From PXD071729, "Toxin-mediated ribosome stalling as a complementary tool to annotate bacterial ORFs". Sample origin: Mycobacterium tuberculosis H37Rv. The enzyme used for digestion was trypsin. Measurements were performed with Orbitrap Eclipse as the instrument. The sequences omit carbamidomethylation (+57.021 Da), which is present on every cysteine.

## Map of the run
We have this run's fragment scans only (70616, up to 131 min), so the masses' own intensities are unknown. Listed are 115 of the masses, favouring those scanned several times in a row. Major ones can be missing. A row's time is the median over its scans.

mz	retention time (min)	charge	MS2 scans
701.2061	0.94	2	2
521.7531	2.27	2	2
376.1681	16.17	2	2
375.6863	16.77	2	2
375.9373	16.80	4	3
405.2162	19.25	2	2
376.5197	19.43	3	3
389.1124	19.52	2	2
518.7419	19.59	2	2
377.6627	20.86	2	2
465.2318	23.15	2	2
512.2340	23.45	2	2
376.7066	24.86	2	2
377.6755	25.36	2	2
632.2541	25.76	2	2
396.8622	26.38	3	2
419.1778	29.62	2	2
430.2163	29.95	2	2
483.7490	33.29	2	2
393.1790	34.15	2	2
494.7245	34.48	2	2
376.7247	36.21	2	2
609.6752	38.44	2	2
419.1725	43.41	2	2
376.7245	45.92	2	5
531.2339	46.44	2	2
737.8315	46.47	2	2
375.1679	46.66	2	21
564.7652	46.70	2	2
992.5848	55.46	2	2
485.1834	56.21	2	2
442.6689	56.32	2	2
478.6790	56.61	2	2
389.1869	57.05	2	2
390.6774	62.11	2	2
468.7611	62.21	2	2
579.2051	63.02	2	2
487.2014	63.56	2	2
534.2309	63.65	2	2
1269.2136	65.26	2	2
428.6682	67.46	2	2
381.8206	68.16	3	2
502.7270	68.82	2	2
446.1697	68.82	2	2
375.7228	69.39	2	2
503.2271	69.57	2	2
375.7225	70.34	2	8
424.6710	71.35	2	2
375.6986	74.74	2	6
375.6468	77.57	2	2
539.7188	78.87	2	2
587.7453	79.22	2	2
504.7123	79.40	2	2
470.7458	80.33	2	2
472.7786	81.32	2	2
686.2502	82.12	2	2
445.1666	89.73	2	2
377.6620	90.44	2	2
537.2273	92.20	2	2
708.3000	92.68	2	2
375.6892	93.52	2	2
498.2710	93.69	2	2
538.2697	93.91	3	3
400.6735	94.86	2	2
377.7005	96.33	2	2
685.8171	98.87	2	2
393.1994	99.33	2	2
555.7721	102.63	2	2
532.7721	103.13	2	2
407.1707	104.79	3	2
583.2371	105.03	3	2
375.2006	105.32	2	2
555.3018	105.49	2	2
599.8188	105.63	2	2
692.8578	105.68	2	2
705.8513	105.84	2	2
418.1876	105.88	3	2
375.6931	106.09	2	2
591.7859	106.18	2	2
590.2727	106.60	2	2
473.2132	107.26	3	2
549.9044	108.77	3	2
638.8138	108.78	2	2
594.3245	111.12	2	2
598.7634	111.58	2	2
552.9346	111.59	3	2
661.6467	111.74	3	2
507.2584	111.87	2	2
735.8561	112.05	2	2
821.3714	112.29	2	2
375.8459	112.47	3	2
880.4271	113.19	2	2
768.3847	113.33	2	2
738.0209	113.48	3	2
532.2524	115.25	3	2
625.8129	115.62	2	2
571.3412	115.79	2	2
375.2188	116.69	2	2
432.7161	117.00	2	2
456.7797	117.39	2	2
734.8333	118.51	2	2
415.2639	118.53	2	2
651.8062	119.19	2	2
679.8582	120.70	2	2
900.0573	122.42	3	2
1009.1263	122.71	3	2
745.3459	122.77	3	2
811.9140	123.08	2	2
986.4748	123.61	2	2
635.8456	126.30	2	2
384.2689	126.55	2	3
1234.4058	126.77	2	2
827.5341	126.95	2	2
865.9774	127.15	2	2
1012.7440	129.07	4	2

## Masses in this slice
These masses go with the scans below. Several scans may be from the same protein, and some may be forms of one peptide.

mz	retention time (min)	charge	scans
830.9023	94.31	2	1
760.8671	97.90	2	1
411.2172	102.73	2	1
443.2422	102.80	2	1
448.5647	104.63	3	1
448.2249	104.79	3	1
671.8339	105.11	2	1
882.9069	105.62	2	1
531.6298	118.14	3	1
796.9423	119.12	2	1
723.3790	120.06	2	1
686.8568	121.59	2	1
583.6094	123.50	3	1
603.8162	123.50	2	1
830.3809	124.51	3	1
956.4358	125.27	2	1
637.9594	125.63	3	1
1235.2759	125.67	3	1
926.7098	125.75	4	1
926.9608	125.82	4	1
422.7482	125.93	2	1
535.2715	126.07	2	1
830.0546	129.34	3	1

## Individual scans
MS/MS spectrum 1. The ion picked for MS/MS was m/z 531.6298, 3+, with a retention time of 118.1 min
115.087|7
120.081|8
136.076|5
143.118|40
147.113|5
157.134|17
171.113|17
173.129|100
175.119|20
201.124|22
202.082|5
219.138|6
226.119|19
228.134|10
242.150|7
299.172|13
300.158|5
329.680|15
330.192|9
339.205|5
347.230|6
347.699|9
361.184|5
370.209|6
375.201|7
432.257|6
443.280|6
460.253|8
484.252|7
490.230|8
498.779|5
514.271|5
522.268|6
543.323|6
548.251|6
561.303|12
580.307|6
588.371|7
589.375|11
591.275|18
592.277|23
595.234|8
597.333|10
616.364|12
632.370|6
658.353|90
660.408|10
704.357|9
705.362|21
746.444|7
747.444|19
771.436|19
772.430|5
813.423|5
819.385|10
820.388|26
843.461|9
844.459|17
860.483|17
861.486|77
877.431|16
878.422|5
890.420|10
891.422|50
First choice: INAIANPQLPTVGER
Reliability: confident, 99%
From: Polyribonucleotide nucleotidyltransferase (pnp, P9WI57)
Annotation: 175.119 (y1 +R) | 361.184 (y3 +GE) | 460.253 (y4 +V) | 561.303 (y5 +T) | 658.353 (y6 +P) | 329.680 (y6 2+) | 771.436 (y7 +L) | 498.779 (y9 2+ +PQ) | 228.134 (b2 +IN) | 299.172 (b3 +A) | 597.333 (b6 +IAN) | 580.307 (b6-NH3) | 339.205 (internal PQL) | 370.209 (internal NAIA)
Probably mixed in: GLADLTDAER [z=2] - 171.113 (b2) | 242.150 (b3) | 375.201 (y3) | 490.230 (y4) | 591.275 (y5) | 704.357 (y6) | 819.385 (y7) | 890.420 (y8)

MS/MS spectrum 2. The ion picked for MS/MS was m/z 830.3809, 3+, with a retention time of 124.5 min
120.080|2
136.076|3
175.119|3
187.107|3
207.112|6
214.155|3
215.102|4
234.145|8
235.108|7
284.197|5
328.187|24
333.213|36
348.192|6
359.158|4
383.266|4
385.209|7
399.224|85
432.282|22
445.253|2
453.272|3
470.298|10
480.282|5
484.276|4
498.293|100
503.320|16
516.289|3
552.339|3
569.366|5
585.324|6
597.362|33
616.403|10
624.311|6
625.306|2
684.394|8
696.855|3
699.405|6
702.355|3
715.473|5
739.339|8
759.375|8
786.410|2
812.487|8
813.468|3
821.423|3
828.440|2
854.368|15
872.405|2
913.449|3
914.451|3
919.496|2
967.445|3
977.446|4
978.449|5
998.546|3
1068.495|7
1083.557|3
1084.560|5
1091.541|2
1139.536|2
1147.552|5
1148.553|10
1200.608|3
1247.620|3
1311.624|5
First choice: SAAEIDEGVFETTATIDN[Deamidated]GSFGTR
Reliability: tentative, 40%
Close rivals: none of these (tentative, 60%)
From: Polyribonucleotide nucleotidyltransferase (pnp, P9WI57), if the peptide is right
Annotation: 175.119 (y1 +R) | 624.311 (y6) | 739.339 (y7 +N[Deamidated]) | 854.368 (y8 +D) | 967.445 (y9 +I) | 1068.495 (y10 +T) | 1139.536 (y11 +A) | 359.158 (b4) | 872.405 (b9) | 120.080 (imm. F)

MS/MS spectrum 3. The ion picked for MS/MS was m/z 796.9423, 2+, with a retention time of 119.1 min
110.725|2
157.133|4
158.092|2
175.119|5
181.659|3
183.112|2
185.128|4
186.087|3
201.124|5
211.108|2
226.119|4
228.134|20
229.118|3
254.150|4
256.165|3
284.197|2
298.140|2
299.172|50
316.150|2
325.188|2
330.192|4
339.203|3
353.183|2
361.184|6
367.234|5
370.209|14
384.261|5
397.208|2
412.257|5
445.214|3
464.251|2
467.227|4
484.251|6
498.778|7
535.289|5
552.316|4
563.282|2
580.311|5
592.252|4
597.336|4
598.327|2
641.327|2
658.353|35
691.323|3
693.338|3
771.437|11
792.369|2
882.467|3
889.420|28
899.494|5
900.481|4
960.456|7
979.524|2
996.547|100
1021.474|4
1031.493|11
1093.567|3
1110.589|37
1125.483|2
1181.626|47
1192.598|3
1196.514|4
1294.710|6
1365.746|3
Same neutral mass as scan 1, at another charge. Shared peaks include scan 1's b2, b3, b6, y1, y3, y6, y7 and y9 2+.
First choice: INAIANPQLPTVGER
Reliability: confident, 99%
From: Polyribonucleotide nucleotidyltransferase (pnp, P9WI57)
Annotation: 175.119 (y1 +R) | 361.184 (y3 +GE) | 658.353 (y6 +PTV) | 771.437 (y7 +L) | 899.494 (y8 +Q) | 996.547 (y9 +P) | 498.778 (y9 2+) | 1110.589 (y10 +N) | 1181.626 (y11 +A) | 1294.710 (y12 +I) | 1365.746 (y13 +A) | 228.134 (b2 +IN) | 299.172 (b3 +A) | 412.257 (b4 +I) | 597.336 (b6 +AN) | 158.092 (y1-NH3) | 641.327 (y6-NH3) | 882.467 (y8-NH3) | 979.524 (y9-NH3) | 1093.567 (y10-NH3) | 211.108 (b2-NH3) | 580.311 (b6-NH3) | 384.261 (a4) | 157.133 (internal AI-CO) | 183.112 (internal TV-H2O) | 185.128 (internal AI) | 186.087 (internal NA) | 201.124 (internal TV) | 226.119 (internal PQ) | 256.165 (internal AIA) | 339.203 (internal PQL) | 370.209 (internal NAIA)

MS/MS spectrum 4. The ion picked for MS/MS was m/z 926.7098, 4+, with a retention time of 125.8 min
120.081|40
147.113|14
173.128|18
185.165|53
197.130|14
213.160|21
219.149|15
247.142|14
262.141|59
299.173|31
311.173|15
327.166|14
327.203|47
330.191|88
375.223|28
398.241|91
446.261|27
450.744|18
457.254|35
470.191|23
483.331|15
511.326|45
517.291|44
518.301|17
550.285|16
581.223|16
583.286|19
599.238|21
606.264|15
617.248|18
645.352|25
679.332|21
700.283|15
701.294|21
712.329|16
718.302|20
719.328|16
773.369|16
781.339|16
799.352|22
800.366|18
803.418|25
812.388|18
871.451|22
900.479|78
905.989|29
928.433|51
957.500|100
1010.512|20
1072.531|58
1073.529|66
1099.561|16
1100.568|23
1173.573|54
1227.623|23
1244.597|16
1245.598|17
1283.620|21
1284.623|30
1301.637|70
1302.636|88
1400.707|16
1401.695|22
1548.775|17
First choice: VINAITEETGAQISIEDDGTVFVGATDGPSAQAAIDK
Reliability: confident, 99%
From: Polyribonucleotide nucleotidyltransferase (pnp, P9WI57)
Annotation: 147.113 (y1 +K) | 262.141 (y2 +D) | 375.223 (y3 +I) | 446.261 (y4 +A) | 517.291 (y5 +A) | 645.352 (y6 +Q) | 803.418 (y8 +SA) | 900.479 (y9 +P) | 450.744 (y9 2+) | 957.500 (y10 +G) | 1072.531 (y11 +D) | 1173.573 (y12 +T) | 1244.597 (y13 +A) | 1301.637 (y14 +G) | 1400.707 (y15 +V) | 213.160 (b2 +VI) | 327.203 (b3 +N) | 398.241 (b4 +A) | 511.326 (b5 +I) | 1099.561 (b11) | 1227.623 (b12 +Q) | 1283.620 (y14-H2O) | 1284.623 (y14-NH3) | 1010.512 (b10-H2O) | 185.165 (a2) | 483.331 (a5) | 219.149 (internal VF-CO) | 247.142 (internal VF) | 299.173 (internal INA) | 120.081 (imm. F) | 1073.529 (y11 isotope) | 1245.598 (y13 isotope) | 1302.636 (y14 isotope)

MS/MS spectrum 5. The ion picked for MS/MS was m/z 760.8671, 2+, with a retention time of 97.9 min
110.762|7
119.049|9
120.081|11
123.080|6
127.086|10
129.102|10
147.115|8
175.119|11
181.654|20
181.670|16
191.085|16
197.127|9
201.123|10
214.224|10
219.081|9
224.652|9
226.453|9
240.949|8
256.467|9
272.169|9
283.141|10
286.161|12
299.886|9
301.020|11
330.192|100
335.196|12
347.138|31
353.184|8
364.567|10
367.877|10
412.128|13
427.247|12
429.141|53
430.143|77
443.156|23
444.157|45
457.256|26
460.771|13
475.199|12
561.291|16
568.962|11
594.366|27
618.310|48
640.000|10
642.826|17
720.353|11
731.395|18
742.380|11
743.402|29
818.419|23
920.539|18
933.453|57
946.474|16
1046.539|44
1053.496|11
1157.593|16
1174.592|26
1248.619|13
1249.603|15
First choice: M[Oxidation]AQQIDSLGPETSK
Reliability: confident, 99%
From: Polyribonucleotide nucleotidyltransferase (pnp, P9WI57)
Annotation: 147.115 (y1 +K) | 335.196 (y3 +TS) | 561.291 (y5 +PE) | 618.310 (y6 +G) | 731.395 (y7 +L) | 818.419 (y8 +S) | 933.453 (y9 +D) | 1046.539 (y10 +I) | 1174.592 (y11 +Q) | 219.081 (b2 +M[Oxidation]A) | 347.138 (b3 +Q) | 475.199 (b4 +Q) | 129.102 (y1-H2O) | 642.826 (y12-H2O 2+) | 283.141 (b3-CH4SO) | 191.085 (a2)

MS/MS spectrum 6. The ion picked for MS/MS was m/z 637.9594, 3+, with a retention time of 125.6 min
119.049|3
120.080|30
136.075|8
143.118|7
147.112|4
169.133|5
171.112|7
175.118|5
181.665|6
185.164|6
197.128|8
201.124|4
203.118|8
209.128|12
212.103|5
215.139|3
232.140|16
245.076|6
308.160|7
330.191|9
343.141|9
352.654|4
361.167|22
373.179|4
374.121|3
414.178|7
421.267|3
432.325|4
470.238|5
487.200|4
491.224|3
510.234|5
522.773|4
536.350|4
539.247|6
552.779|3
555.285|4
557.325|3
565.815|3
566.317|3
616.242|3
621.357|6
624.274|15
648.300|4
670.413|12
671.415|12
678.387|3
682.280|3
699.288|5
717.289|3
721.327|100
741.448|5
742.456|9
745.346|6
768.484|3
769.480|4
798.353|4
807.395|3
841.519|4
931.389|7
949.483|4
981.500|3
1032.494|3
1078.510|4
First choice: EIDEETVDFIPNYDGR
Reliability: confident, 99%
From: DNA gyrase subunit A (gyrA, P9WG47)
Annotation: 175.118 (y1 +R) | 232.140 (y2 +G) | 510.234 (y4 +YD) | 624.274 (y5 +N) | 721.327 (y6 +P) | 361.167 (y6 2+) | 487.200 (b4) | 616.242 (b5 +E) | 717.289 (b6 +T) | 931.389 (b8 +VD) | 352.654 (y6-NH3 2+) | 699.288 (b6-H2O) | 798.353 (b7-H2O) | 215.139 (a2) | 201.124 (internal TV) | 212.103 (internal PN) | 245.076 (internal DE) | 374.121 (internal DEE) | 120.080 (imm. F) | 136.075 (imm. Y)

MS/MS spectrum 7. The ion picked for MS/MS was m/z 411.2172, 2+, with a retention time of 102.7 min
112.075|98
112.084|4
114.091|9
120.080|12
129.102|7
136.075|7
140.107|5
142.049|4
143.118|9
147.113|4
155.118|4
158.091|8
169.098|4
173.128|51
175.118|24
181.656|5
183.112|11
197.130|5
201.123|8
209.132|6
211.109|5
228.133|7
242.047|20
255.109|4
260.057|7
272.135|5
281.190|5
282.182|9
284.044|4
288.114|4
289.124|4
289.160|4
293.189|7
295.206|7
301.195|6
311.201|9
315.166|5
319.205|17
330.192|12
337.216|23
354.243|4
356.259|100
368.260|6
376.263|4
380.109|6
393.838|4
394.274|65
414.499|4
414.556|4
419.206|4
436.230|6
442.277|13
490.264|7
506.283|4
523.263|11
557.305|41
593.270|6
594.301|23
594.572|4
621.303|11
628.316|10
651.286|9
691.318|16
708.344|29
First choice: INASFNR
Reliability: confident, 99%
From: Uncharacterized membrane protein Rv3835 (Rv3835, P9WKW5)
Annotation: 175.118 (y1 +R) | 289.160 (y2 +N) | 436.230 (y3 +F) | 523.263 (y4 +S) | 594.301 (y5 +A) | 708.344 (y6 +N) | 228.133 (b2 +IN) | 158.091 (y1-NH3) | 272.135 (y2-NH3) | 419.206 (y3-NH3) | 691.318 (y6-NH3) | 211.109 (b2-NH3) | 120.080 (imm. F)

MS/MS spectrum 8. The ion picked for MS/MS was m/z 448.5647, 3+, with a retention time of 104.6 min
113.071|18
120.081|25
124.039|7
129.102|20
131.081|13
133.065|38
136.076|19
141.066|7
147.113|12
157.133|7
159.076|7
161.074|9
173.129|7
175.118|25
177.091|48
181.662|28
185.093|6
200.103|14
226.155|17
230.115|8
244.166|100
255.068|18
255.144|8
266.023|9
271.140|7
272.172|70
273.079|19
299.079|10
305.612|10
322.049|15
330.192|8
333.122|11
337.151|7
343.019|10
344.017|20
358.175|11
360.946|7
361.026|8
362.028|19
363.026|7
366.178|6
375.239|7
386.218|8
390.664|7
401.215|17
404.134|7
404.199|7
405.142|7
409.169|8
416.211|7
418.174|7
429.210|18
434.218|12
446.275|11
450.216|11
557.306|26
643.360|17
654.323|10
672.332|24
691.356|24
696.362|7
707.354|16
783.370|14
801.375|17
First choice: SAAQAIEDGVEPR as its M+1 isotope
Reliability: fairly confident, 90%
From: DUF3046 domain-containing protein (Rv2738c, I6YA47)
Annotation: 175.118 (y1 +R) | 272.172 (y2 +P) | 401.215 (y3 +E) | 557.306 (y5 +GV) | 672.332 (y6 +D) | 801.375 (y7 +E) | 159.076 (b2 +SA) | 230.115 (b3 +A) | 358.175 (b4 +Q) | 429.210 (b5 +A) | 255.144 (y2-NH3) | 654.323 (y6-H2O) | 783.370 (y7-H2O) | 141.066 (b2-H2O) | 131.081 (a2) | 271.140 (internal AAQ)

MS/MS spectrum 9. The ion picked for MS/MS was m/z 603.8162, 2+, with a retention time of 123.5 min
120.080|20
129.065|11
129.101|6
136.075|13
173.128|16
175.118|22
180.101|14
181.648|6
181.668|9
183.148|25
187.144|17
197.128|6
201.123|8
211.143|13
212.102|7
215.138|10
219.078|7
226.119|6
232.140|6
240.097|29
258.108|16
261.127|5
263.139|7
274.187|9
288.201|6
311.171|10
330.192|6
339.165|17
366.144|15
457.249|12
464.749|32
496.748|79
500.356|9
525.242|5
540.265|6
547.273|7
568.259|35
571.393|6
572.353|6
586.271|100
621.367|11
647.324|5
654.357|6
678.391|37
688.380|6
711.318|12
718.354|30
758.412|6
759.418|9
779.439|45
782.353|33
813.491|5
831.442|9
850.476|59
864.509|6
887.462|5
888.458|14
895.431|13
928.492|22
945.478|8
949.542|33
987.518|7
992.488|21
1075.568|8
First choice: LTPLAM[Oxidation]EM[Oxidation]LR
Reliability: confident, 99%
From: DNA gyrase subunit A (gyrA, P9WG47)
Annotation: 175.118 (y1 +R) | 288.201 (y2 +L) | 711.318 (y5 +M[Oxidation]EM[Oxidation]) | 782.353 (y6 +A) | 895.431 (y7 +L) | 992.488 (y8 +P) | 496.748 (y8 2+) | 547.273 (y9 2+ +T) | 215.138 (b2 +LT) | 718.354 (y6-CH4SO) | 831.442 (y7-CH4SO) | 928.492 (y8-CH4SO) | 464.749 (y8-CH4SO 2+) | 197.128 (b2-H2O) | 187.144 (a2)

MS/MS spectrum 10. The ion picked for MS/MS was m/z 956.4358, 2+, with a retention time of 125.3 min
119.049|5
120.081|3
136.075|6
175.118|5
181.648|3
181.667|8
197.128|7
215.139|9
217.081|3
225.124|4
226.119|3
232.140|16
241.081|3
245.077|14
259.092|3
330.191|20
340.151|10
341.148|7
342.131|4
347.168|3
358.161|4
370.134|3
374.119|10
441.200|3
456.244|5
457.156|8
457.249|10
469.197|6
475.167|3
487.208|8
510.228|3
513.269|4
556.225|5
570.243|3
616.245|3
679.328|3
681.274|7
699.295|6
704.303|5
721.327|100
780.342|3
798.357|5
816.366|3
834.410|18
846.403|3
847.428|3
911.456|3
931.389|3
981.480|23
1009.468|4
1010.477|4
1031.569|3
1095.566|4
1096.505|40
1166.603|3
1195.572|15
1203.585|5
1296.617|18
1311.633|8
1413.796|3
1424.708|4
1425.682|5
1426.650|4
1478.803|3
Same neutral mass as scan 6, at another charge and at about the same time. Shared peaks include that scan's b4, b5, b8, y1, y2, y4 and y6.
First choice: EIDEETVDFIPNYDGR
Reliability: confident, 99%
From: DNA gyrase subunit A (gyrA, P9WG47)
Annotation: 175.118 (y1 +R) | 232.140 (y2 +G) | 347.168 (y3 +D) | 510.228 (y4 +Y) | 721.327 (y6 +PN) | 834.410 (y7 +I) | 981.480 (y8 +F) | 1096.505 (y9 +D) | 1195.572 (y10 +V) | 1296.617 (y11 +T) | 358.161 (b3 +EID) | 487.208 (b4 +E) | 616.245 (b5 +E) | 816.366 (b7 +TV) | 931.389 (b8 +D) | 704.303 (y6-NH3) | 225.124 (b2-H2O) | 340.151 (b3-H2O) | 469.197 (b4-H2O) | 798.357 (b7-H2O) | 215.139 (a2) | 217.081 (internal DE-CO) | 241.081 (internal EE-H2O) | 245.077 (internal DE) | 259.092 (internal EE) | 374.119 (internal DEE) | 475.167 (internal DEET) | 120.081 (imm. F) | 136.075 (imm. Y)

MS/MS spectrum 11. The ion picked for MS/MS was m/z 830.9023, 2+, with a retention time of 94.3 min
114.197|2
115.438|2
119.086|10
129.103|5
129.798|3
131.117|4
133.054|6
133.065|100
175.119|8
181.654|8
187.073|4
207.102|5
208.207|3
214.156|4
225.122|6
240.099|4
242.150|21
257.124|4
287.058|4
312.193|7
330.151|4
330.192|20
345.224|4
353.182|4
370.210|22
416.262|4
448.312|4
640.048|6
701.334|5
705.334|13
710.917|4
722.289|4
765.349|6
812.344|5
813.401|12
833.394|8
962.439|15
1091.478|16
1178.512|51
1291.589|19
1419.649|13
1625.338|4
First choice: IQQISEEQCEAAVR
Reliability: confident, 99%
From: Uncharacterized membrane protein Rv3835 (Rv3835, P9WKW5)
Annotation: 175.119 (y1 +R) | 345.224 (y3 +AV) | 416.262 (y4 +A) | 705.334 (y6 +CE) | 833.394 (y7 +Q) | 962.439 (y8 +E) | 1091.478 (y9 +E) | 1178.512 (y10 +S) | 1291.589 (y11 +I) | 1419.649 (y12 +Q) | 242.150 (b2 +IQ) | 370.210 (b3 +Q) | 765.349 (y13-H2O 2+) | 225.122 (b2-NH3) | 353.182 (b3-NH3) | 214.156 (a2) | 257.124 (internal QQ)

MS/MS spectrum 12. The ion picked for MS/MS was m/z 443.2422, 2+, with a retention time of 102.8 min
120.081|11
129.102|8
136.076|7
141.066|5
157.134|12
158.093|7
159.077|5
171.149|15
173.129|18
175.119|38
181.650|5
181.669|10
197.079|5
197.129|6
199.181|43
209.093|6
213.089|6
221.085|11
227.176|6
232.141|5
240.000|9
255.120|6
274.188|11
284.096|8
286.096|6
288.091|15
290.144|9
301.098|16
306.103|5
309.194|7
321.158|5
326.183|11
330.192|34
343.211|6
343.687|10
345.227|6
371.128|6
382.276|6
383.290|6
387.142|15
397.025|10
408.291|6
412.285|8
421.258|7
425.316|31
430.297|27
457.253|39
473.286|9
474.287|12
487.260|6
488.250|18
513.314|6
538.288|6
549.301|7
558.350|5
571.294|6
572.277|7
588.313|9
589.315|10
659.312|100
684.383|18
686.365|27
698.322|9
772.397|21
First choice: LLSDNPAR
Reliability: confident, 99%
From: Probable 5-oxoprolinase OplA (5-oxo-L-prolinase) (Pyroglutamase) (5-OPASE) (oplA, P95223)
Annotation: 175.119 (y1 +R) | 343.211 (y3 +PA) | 457.253 (y4 +N) | 572.277 (y5 +D) | 659.312 (y6 +S) | 772.397 (y7 +L) | 227.176 (b2 +LL) | 158.093 (y1-NH3) | 326.183 (y3-NH3) | 321.158 (y6-H2O 2+) | 199.181 (a2)

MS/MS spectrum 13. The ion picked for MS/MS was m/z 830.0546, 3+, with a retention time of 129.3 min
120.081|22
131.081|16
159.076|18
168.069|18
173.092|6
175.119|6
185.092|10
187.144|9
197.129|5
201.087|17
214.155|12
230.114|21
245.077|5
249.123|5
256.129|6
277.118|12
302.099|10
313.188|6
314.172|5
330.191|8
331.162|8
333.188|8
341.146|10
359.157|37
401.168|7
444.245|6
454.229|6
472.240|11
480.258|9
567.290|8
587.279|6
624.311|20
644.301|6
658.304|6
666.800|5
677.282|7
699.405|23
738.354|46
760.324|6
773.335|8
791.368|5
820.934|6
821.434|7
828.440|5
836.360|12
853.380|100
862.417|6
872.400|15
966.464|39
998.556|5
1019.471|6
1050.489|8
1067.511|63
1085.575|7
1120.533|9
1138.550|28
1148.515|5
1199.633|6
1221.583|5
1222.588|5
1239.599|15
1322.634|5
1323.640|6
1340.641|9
First choice: SAAEIDEGVFETTATIDNGSFGTR
Reliability: confident, 99%
From: Polyribonucleotide nucleotidyltransferase (pnp, P9WI57)
Annotation: 175.119 (y1 +R) | 333.188 (y3 +GT) | 480.258 (y4 +F) | 567.290 (y5 +S) | 624.311 (y6 +G) | 738.354 (y7 +N) | 853.380 (y8 +D) | 966.464 (y9 +I) | 1067.511 (y10 +T) | 1138.550 (y11 +A) | 1239.599 (y12 +T) | 1340.641 (y13 +T) | 159.076 (b2 +SA) | 230.114 (b3 +A) | 359.157 (b4 +E) | 472.240 (b5 +I) | 773.335 (b8 +DEG) | 872.400 (b9 +V) | 1019.471 (b10 +F) | 1148.515 (b11 +E) | 836.360 (y8-NH3) | 1050.489 (y10-NH3) | 1120.533 (y11-H2O) | 1221.583 (y12-H2O) | 1322.634 (y13-H2O) | 341.146 (b4-H2O) | 454.229 (b5-H2O) | 131.081 (a2) | 331.162 (a4) | 444.245 (a5) | 173.092 (internal TA) | 201.087 (internal AE) | 245.077 (internal DE) | 249.123 (internal FE-CO) | 277.118 (internal FE) | 302.099 (internal DEG) | 314.172 (internal AEI) | 401.168 (internal DEGV) | 120.081 (imm. F) | 1222.588 (y12-H2O isotope) | 1323.640 (y13-H2O isotope)

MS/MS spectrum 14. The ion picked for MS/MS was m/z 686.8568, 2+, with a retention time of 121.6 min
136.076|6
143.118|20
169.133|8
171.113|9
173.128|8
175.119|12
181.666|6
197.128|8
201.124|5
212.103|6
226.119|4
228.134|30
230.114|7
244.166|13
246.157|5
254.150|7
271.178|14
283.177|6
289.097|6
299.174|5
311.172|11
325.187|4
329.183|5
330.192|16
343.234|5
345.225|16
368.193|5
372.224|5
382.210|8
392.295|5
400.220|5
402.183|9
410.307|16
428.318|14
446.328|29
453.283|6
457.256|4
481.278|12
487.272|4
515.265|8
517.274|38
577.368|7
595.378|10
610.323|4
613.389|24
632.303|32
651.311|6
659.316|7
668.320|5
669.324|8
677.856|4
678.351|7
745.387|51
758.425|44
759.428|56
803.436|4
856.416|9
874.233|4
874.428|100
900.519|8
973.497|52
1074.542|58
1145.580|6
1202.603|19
First choice: GLGATVELDGDVAR
Reliability: confident, 99%
From: UDP-N-acetylglucosamine 1-carboxyvinyltransferase (murA, P9WJM1)
Annotation: 175.119 (y1 +R) | 246.157 (y2 +A) | 345.225 (y3 +V) | 517.274 (y5 +GD) | 632.303 (y6 +D) | 745.387 (y7 +L) | 874.428 (y8 +E) | 973.497 (y9 +V) | 1074.542 (y10 +T) | 1145.580 (y11 +A) | 1202.603 (y12 +G) | 171.113 (b2 +GL) | 228.134 (b3 +G) | 299.174 (b4 +A) | 400.220 (b5 +T) | 856.416 (y8-H2O) | 382.210 (b5-H2O) | 481.278 (b6-H2O) | 610.323 (b7-H2O) | 143.118 (a2) | 271.178 (a4) | 372.224 (a5) | 677.856 (precursor-H2O 2+) | 678.351 (precursor-NH3 2+) | 173.128 (internal TV-CO) | 201.124 (internal TV) | 212.103 (internal GAT-H2O) | 230.114 (internal GAT) | 329.183 (internal GATV)

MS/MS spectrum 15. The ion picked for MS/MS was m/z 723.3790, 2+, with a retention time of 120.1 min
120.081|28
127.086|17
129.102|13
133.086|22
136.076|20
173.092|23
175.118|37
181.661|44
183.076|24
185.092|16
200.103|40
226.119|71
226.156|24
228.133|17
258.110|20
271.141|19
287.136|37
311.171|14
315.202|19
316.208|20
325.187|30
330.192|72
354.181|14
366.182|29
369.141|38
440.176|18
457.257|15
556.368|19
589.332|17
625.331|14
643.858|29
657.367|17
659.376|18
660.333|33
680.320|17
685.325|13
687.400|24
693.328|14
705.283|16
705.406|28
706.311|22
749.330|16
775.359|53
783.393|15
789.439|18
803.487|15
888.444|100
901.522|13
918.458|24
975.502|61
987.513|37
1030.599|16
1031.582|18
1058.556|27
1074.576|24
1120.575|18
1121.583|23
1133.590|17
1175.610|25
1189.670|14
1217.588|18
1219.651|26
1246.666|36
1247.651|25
First choice: AQATVGEISEALEK
Reliability: fairly confident, 90%
From: Probable methylmalonyl-CoA mutase large subunit (mutB, P9WJK5)
Annotation: 789.439 (y7) | 975.502 (y9 +GE) | 1074.576 (y10 +V) | 1175.610 (y11 +T) | 1246.666 (y12 +A) | 200.103 (b2 +AQ) | 271.141 (b3 +A) | 129.102 (y1-H2O) | 183.076 (b2-NH3) | 354.181 (b4-H2O)

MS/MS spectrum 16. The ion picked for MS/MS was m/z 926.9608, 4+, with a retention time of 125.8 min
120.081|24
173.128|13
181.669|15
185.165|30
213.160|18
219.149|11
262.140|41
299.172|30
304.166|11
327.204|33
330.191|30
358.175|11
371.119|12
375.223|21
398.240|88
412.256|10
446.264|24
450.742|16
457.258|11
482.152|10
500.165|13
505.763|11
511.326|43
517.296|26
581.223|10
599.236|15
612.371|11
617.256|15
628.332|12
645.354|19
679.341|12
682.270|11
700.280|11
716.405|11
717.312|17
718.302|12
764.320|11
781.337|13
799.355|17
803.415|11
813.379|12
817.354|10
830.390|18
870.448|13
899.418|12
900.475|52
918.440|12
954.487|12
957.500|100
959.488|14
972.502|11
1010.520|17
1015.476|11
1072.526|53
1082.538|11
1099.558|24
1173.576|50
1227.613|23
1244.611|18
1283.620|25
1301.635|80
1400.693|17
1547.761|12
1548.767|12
First choice: VINAITEETGAQISIEDDGTVFVGATDGPSAQAAIDK as its M+1 isotope
Reliability: confident, 99%
From: Polyribonucleotide nucleotidyltransferase (pnp, P9WI57)
Annotation: 262.140 (y2 +DK) | 375.223 (y3 +I) | 446.264 (y4 +A) | 517.296 (y5 +A) | 645.354 (y6 +Q) | 716.405 (y7 +A) | 803.415 (y8 +S) | 900.475 (y9 +P) | 450.742 (y9 2+) | 957.500 (y10 +G) | 1072.526 (y11 +D) | 1173.576 (y12 +T) | 1244.611 (y13 +A) | 1301.635 (y14 +G) | 1400.693 (y15 +V) | 1547.761 (y16 +F) | 213.160 (b2 +VI) | 327.204 (b3 +N) | 398.240 (b4 +A) | 511.326 (b5 +I) | 612.371 (b6 +T) | 870.448 (b8 +EE) | 1099.558 (b11 +TGA) | 1227.613 (b12 +Q) | 628.332 (y6-NH3) | 1283.620 (y14-H2O) | 954.487 (b9-NH3) | 1010.520 (b10-H2O) | 1082.538 (b11-NH3) | 185.165 (a2) | 299.172 (internal INA) | 304.166 (internal FVG) | 358.175 (internal TGAQ) | 412.256 (internal INAI) | 120.081 (imm. F) | 1548.767 (y16 isotope)

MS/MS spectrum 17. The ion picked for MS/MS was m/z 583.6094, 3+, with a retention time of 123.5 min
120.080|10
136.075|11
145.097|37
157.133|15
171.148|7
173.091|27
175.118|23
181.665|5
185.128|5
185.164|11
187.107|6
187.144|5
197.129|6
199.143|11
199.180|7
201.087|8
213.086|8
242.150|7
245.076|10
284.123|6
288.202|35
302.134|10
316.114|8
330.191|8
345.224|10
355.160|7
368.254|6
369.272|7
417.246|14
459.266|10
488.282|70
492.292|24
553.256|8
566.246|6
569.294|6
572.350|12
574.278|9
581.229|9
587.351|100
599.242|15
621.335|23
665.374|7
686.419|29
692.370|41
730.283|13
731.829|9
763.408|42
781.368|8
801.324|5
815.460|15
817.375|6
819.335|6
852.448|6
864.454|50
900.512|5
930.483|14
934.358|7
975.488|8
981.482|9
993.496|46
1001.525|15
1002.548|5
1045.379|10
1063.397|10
First choice: DGTGAGSAMADEVVAEIR
Reliability: confident, 99%
From: Putative short-chain type dehydrogenase/reductase Rv0148 (Rv0148, P96825)
Annotation: 175.118 (y1 +R) | 288.202 (y2 +I) | 417.246 (y3 +E) | 488.282 (y4 +A) | 587.351 (y5 +V) | 686.419 (y6 +V) | 815.460 (y7 +E) | 930.483 (y8 +D) | 1001.525 (y9 +A) | 819.335 (b10) | 934.358 (b11 +D) | 1063.397 (b12 +E) | 599.242 (b8-H2O) | 730.283 (b9-H2O) | 801.324 (b10-H2O) | 1045.379 (b12-H2O) | 316.114 (internal ADE)

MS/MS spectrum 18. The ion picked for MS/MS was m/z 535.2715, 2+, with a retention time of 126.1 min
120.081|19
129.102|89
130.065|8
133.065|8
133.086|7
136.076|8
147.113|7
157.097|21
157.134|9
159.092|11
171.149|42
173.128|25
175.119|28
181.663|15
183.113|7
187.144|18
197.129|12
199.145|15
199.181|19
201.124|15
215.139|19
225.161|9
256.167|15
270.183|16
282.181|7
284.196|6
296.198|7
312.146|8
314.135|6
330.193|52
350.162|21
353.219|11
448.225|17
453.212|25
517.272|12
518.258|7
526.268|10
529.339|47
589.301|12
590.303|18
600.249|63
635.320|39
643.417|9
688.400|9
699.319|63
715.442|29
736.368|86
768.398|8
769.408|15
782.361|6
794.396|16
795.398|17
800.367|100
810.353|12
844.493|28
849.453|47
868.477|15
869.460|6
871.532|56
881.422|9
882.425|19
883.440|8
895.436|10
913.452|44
First choice: GVLTVM[Oxidation]YDR
Reliability: confident, 99%
From: DNA gyrase subunit A (gyrA, P9WG47)
Annotation: 175.119 (y1 +R) | 453.212 (y3 +YD) | 600.249 (y4 +M[Oxidation]) | 699.319 (y5 +V) | 350.162 (y5 2+) | 800.367 (y6 +T) | 913.452 (y7 +L) | 157.097 (b2 +GV) | 270.183 (b3 +L) | 895.436 (b8) | 635.320 (y5-CH4SO) | 736.368 (y6-CH4SO) | 782.361 (y6-H2O) | 849.453 (y7-CH4SO) | 448.225 (y7-H2O 2+) | 353.219 (b4-H2O) | 129.102 (a2) | 526.268 (precursor-H2O 2+) | 136.076 (imm. Y)

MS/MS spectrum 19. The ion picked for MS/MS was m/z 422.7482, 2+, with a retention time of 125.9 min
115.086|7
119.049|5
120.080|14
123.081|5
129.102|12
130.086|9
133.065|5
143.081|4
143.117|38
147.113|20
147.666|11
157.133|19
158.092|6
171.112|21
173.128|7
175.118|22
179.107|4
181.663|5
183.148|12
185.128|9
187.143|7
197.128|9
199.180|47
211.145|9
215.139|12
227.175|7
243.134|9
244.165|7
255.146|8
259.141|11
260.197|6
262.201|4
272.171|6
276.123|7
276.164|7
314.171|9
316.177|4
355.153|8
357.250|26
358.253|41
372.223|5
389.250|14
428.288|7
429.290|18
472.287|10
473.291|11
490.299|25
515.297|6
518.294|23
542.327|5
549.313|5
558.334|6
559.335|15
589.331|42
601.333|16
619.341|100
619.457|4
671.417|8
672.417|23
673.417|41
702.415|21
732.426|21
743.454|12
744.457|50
First choice: AALAELTR
Reliability: confident, 99%
From: Probable methylmalonyl-CoA mutase large subunit (mutB, P9WJK5)
Annotation: 175.118 (y1 +R) | 276.164 (y2 +T) | 389.250 (y3 +L) | 518.294 (y4 +E) | 589.331 (y5 +A) | 702.415 (y6 +L) | 143.081 (b2 +AA) | 158.092 (y1-NH3) | 259.141 (y2-NH3) | 372.223 (y3-NH3) | 115.086 (a2)

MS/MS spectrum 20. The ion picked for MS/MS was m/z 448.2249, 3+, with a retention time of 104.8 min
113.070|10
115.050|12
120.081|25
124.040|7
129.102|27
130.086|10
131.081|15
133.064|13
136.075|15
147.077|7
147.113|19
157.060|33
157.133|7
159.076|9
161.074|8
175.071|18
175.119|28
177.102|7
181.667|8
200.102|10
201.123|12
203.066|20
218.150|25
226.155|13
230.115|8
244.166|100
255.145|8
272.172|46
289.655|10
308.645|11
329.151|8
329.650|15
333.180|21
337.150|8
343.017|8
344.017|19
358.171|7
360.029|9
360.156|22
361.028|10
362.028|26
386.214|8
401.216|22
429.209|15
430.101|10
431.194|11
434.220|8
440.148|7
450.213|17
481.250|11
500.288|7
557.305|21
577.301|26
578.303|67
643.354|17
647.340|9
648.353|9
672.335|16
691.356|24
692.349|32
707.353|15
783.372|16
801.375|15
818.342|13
First choice: SAAQAIEDGVEPR
Reliability: confident, 99%
From: DUF3046 domain-containing protein (Rv2738c, I6YA47)
Annotation: 175.119 (y1 +R) | 272.172 (y2 +P) | 401.216 (y3 +E) | 500.288 (y4 +V) | 557.305 (y5 +G) | 672.335 (y6 +D) | 801.375 (y7 +E) | 159.076 (b2 +SA) | 230.115 (b3 +A) | 358.171 (b4 +Q) | 429.209 (b5 +A) | 255.145 (y2-NH3) | 783.372 (y7-H2O) | 131.081 (a2)

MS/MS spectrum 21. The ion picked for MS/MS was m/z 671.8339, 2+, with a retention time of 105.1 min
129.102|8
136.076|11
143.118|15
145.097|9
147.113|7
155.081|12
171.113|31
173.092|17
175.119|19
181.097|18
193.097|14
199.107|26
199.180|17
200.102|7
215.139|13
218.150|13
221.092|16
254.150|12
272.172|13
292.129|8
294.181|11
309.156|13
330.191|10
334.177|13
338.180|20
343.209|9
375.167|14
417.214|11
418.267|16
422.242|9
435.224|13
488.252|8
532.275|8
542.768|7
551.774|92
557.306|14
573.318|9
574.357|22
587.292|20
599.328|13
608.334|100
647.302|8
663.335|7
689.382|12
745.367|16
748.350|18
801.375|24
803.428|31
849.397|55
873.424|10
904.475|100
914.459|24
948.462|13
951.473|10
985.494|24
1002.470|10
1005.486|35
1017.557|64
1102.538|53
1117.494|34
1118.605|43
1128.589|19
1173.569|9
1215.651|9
The same neutral mass as scan 20, at another charge and at about the same time. Shared peaks include scan 20's y1, y2, y5 and y7.
First choice: SAAQAIEDGVEPR
Reliability: fairly confident, 90%
From: DUF3046 domain-containing protein (Rv2738c, I6YA47)
Annotation: 175.119 (y1 +R) | 272.172 (y2 +P) | 557.306 (y5 +GVE) | 801.375 (y7 +ED) | 914.459 (y8 +I) | 985.494 (y9 +A)
Probably mixed in: IIDEQGDVMPAR [z=2] - 343.209 (y3) | 573.318 (y5) | 745.367 (y7) | 873.424 (y8) | 1002.470 (y9) | 1117.494 (y10)

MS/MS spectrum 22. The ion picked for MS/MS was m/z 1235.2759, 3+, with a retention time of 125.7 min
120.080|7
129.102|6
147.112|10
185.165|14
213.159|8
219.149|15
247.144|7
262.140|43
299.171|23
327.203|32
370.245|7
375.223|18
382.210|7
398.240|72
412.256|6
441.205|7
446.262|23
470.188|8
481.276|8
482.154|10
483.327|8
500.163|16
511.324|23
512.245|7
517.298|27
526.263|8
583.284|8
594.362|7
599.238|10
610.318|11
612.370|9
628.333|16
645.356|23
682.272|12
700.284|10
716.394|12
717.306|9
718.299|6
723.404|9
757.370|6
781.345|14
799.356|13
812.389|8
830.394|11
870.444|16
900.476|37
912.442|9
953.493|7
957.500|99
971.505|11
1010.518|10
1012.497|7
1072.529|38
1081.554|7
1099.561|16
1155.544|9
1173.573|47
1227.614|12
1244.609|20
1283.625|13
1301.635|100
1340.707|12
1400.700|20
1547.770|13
Same neutral mass as scan 4, in a different charge state and at about the same time. Shared peaks include scan 4's y6, y9, y10, y11, y12, y13, y14 and y15.
First choice: VINAITEETGAQISIEDDGTVFVGATDGPSAQAAIDK
Reliability: confident, 99%
From: Polyribonucleotide nucleotidyltransferase (pnp, P9WI57)
Annotation: 147.112 (y1 +K) | 262.140 (y2 +D) | 375.223 (y3 +I) | 446.262 (y4 +A) | 517.298 (y5 +A) | 645.356 (y6 +Q) | 716.394 (y7 +A) | 900.476 (y9 +PS) | 957.500 (y10 +G) | 1072.529 (y11 +D) | 1173.573 (y12 +T) | 1244.609 (y13 +A) | 1301.635 (y14 +G) | 1400.700 (y15 +V) | 1547.770 (y16 +F) | 213.159 (b2 +VI) | 327.203 (b3 +N) | 398.240 (b4 +A) | 511.324 (b5 +I) | 612.370 (b6 +T) | 971.505 (b9 +EET) | 1099.561 (b11 +GA) | 1227.614 (b12 +Q) | 1340.707 (b13 +I) | 129.102 (y1-H2O) | 628.333 (y6-NH3) | 1283.625 (y14-H2O) | 594.362 (b6-H2O) | 723.404 (b7-H2O) | 953.493 (b9-H2O) | 1010.518 (b10-H2O) | 1081.554 (b11-H2O) | 185.165 (a2) | 370.245 (a4) | 483.327 (a5) | 219.149 (internal VF-CO) | 247.144 (internal VF) | 299.171 (internal INA) | 412.256 (internal INAI) | 526.263 (internal PSAQAA) | 120.080 (imm. F)

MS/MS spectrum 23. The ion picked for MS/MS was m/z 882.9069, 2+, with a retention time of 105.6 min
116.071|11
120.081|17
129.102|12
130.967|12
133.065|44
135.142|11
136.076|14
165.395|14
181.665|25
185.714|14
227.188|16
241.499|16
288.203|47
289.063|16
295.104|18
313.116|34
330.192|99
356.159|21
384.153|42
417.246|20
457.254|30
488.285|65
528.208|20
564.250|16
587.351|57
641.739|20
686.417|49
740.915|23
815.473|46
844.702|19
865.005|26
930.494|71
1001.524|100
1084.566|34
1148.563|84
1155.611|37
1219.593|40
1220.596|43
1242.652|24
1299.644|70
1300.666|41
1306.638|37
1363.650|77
Relative to scan 17, the neutral mass is about 15.99 Da heavier. Shared peaks include scan 17's y2, y3, y4, y5, y6, y7, y8 and y9.
First choice: DGTGAGSAM[Oxidation]ADEVVAEIR
Reliability: confident, 99%
From: Putative short-chain type dehydrogenase/reductase Rv0148 (Rv0148, P96825)
Annotation: 288.203 (y2 +IR) | 417.246 (y3 +E) | 488.285 (y4 +A) | 587.351 (y5 +V) | 686.417 (y6 +V) | 815.473 (y7 +E) | 930.494 (y8 +D) | 1001.524 (y9 +A) | 1148.563 (y10 +M[Oxidation]) | 1219.593 (y11 +A) | 1306.638 (y12 +S) | 1363.650 (y13 +G) | 1084.566 (y10-CH4SO) | 313.116 (b4-H2O) | 384.153 (b5-H2O) | 528.208 (b7-H2O) | 1220.596 (y11 isotope)

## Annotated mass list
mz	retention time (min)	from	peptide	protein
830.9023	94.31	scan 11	IQQISEEQCEAAVR	Rv3835
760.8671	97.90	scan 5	M[Oxidation]AQQIDSLGPETSK	pnp
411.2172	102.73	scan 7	INASFNR	Rv3835
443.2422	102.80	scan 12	LLSDNPAR	oplA
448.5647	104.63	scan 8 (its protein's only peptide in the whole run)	SAAQAIEDGVEPR as its M+1 isotope	DUF3046 domain-containing protein (I6YA47) (rests on one peptide)
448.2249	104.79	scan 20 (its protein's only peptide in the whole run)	SAAQAIEDGVEPR	DUF3046 domain-containing protein (I6YA47) (rests on one peptide)
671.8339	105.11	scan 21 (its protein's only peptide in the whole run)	SAAQAIEDGVEPR	DUF3046 domain-containing protein (I6YA47) (rests on one peptide)
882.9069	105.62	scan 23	DGTGAGSAM[Oxidation]ADEVVAEIR	Rv0148
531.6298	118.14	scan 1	INAIANPQLPTVGER	pnp
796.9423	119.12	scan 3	INAIANPQLPTVGER	pnp
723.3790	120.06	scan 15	AQATVGEISEALEK	mutB
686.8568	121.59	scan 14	GLGATVELDGDVAR	murA
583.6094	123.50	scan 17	DGTGAGSAMADEVVAEIR	Rv0148
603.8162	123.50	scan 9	LTPLAM[Oxidation]EM[Oxidation]LR	gyrA
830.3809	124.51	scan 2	SAAEIDEGVFETTATIDN[Deamidated]GSFGTR (only a guess)	pnp, if the peptide is right
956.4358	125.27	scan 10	EIDEETVDFIPNYDGR	gyrA
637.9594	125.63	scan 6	EIDEETVDFIPNYDGR	gyrA
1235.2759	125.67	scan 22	VINAITEETGAQISIEDDGTVFVGATDGPSAQAAIDK	pnp
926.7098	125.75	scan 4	VINAITEETGAQISIEDDGTVFVGATDGPSAQAAIDK	pnp
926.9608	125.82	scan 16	VINAITEETGAQISIEDDGTVFVGATDGPSAQAAIDK as its M+1 isotope	pnp
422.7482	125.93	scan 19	AALAELTR	mutB
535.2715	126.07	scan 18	GVLTVM[Oxidation]YDR	gyrA
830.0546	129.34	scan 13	SAAEIDEGVFETTATIDNGSFGTR	pnp

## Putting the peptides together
- Scans 1, 3, 4, 5, 13, 16 and 22: 4 peptides of Polyribonucleotide nucleotidyltransferase (pnp, P9WI57). These scans cover residues 2-25, 392-405 and 617-668 of its 752 residues. Scan 2 may belong here too.
- Scans 6, 9, 10 and 18: 3 peptides of DNA gyrase subunit A (gyrA, P9WG47). These scans cover residues 134-159 and 749-757 of its 838 residues.
- Scans 7 and 11: 2 peptides of Uncharacterized membrane protein Rv3835 (Rv3835, P9WKW5). These scans cover residues 88-94 and 150-163 of its 449 residues.
- Scans 15 and 19: 2 peptides of Probable methylmalonyl-CoA mutase large subunit (mutB, P9WJK5). These scans cover residues 526-533 and 560-573 of its 750 residues.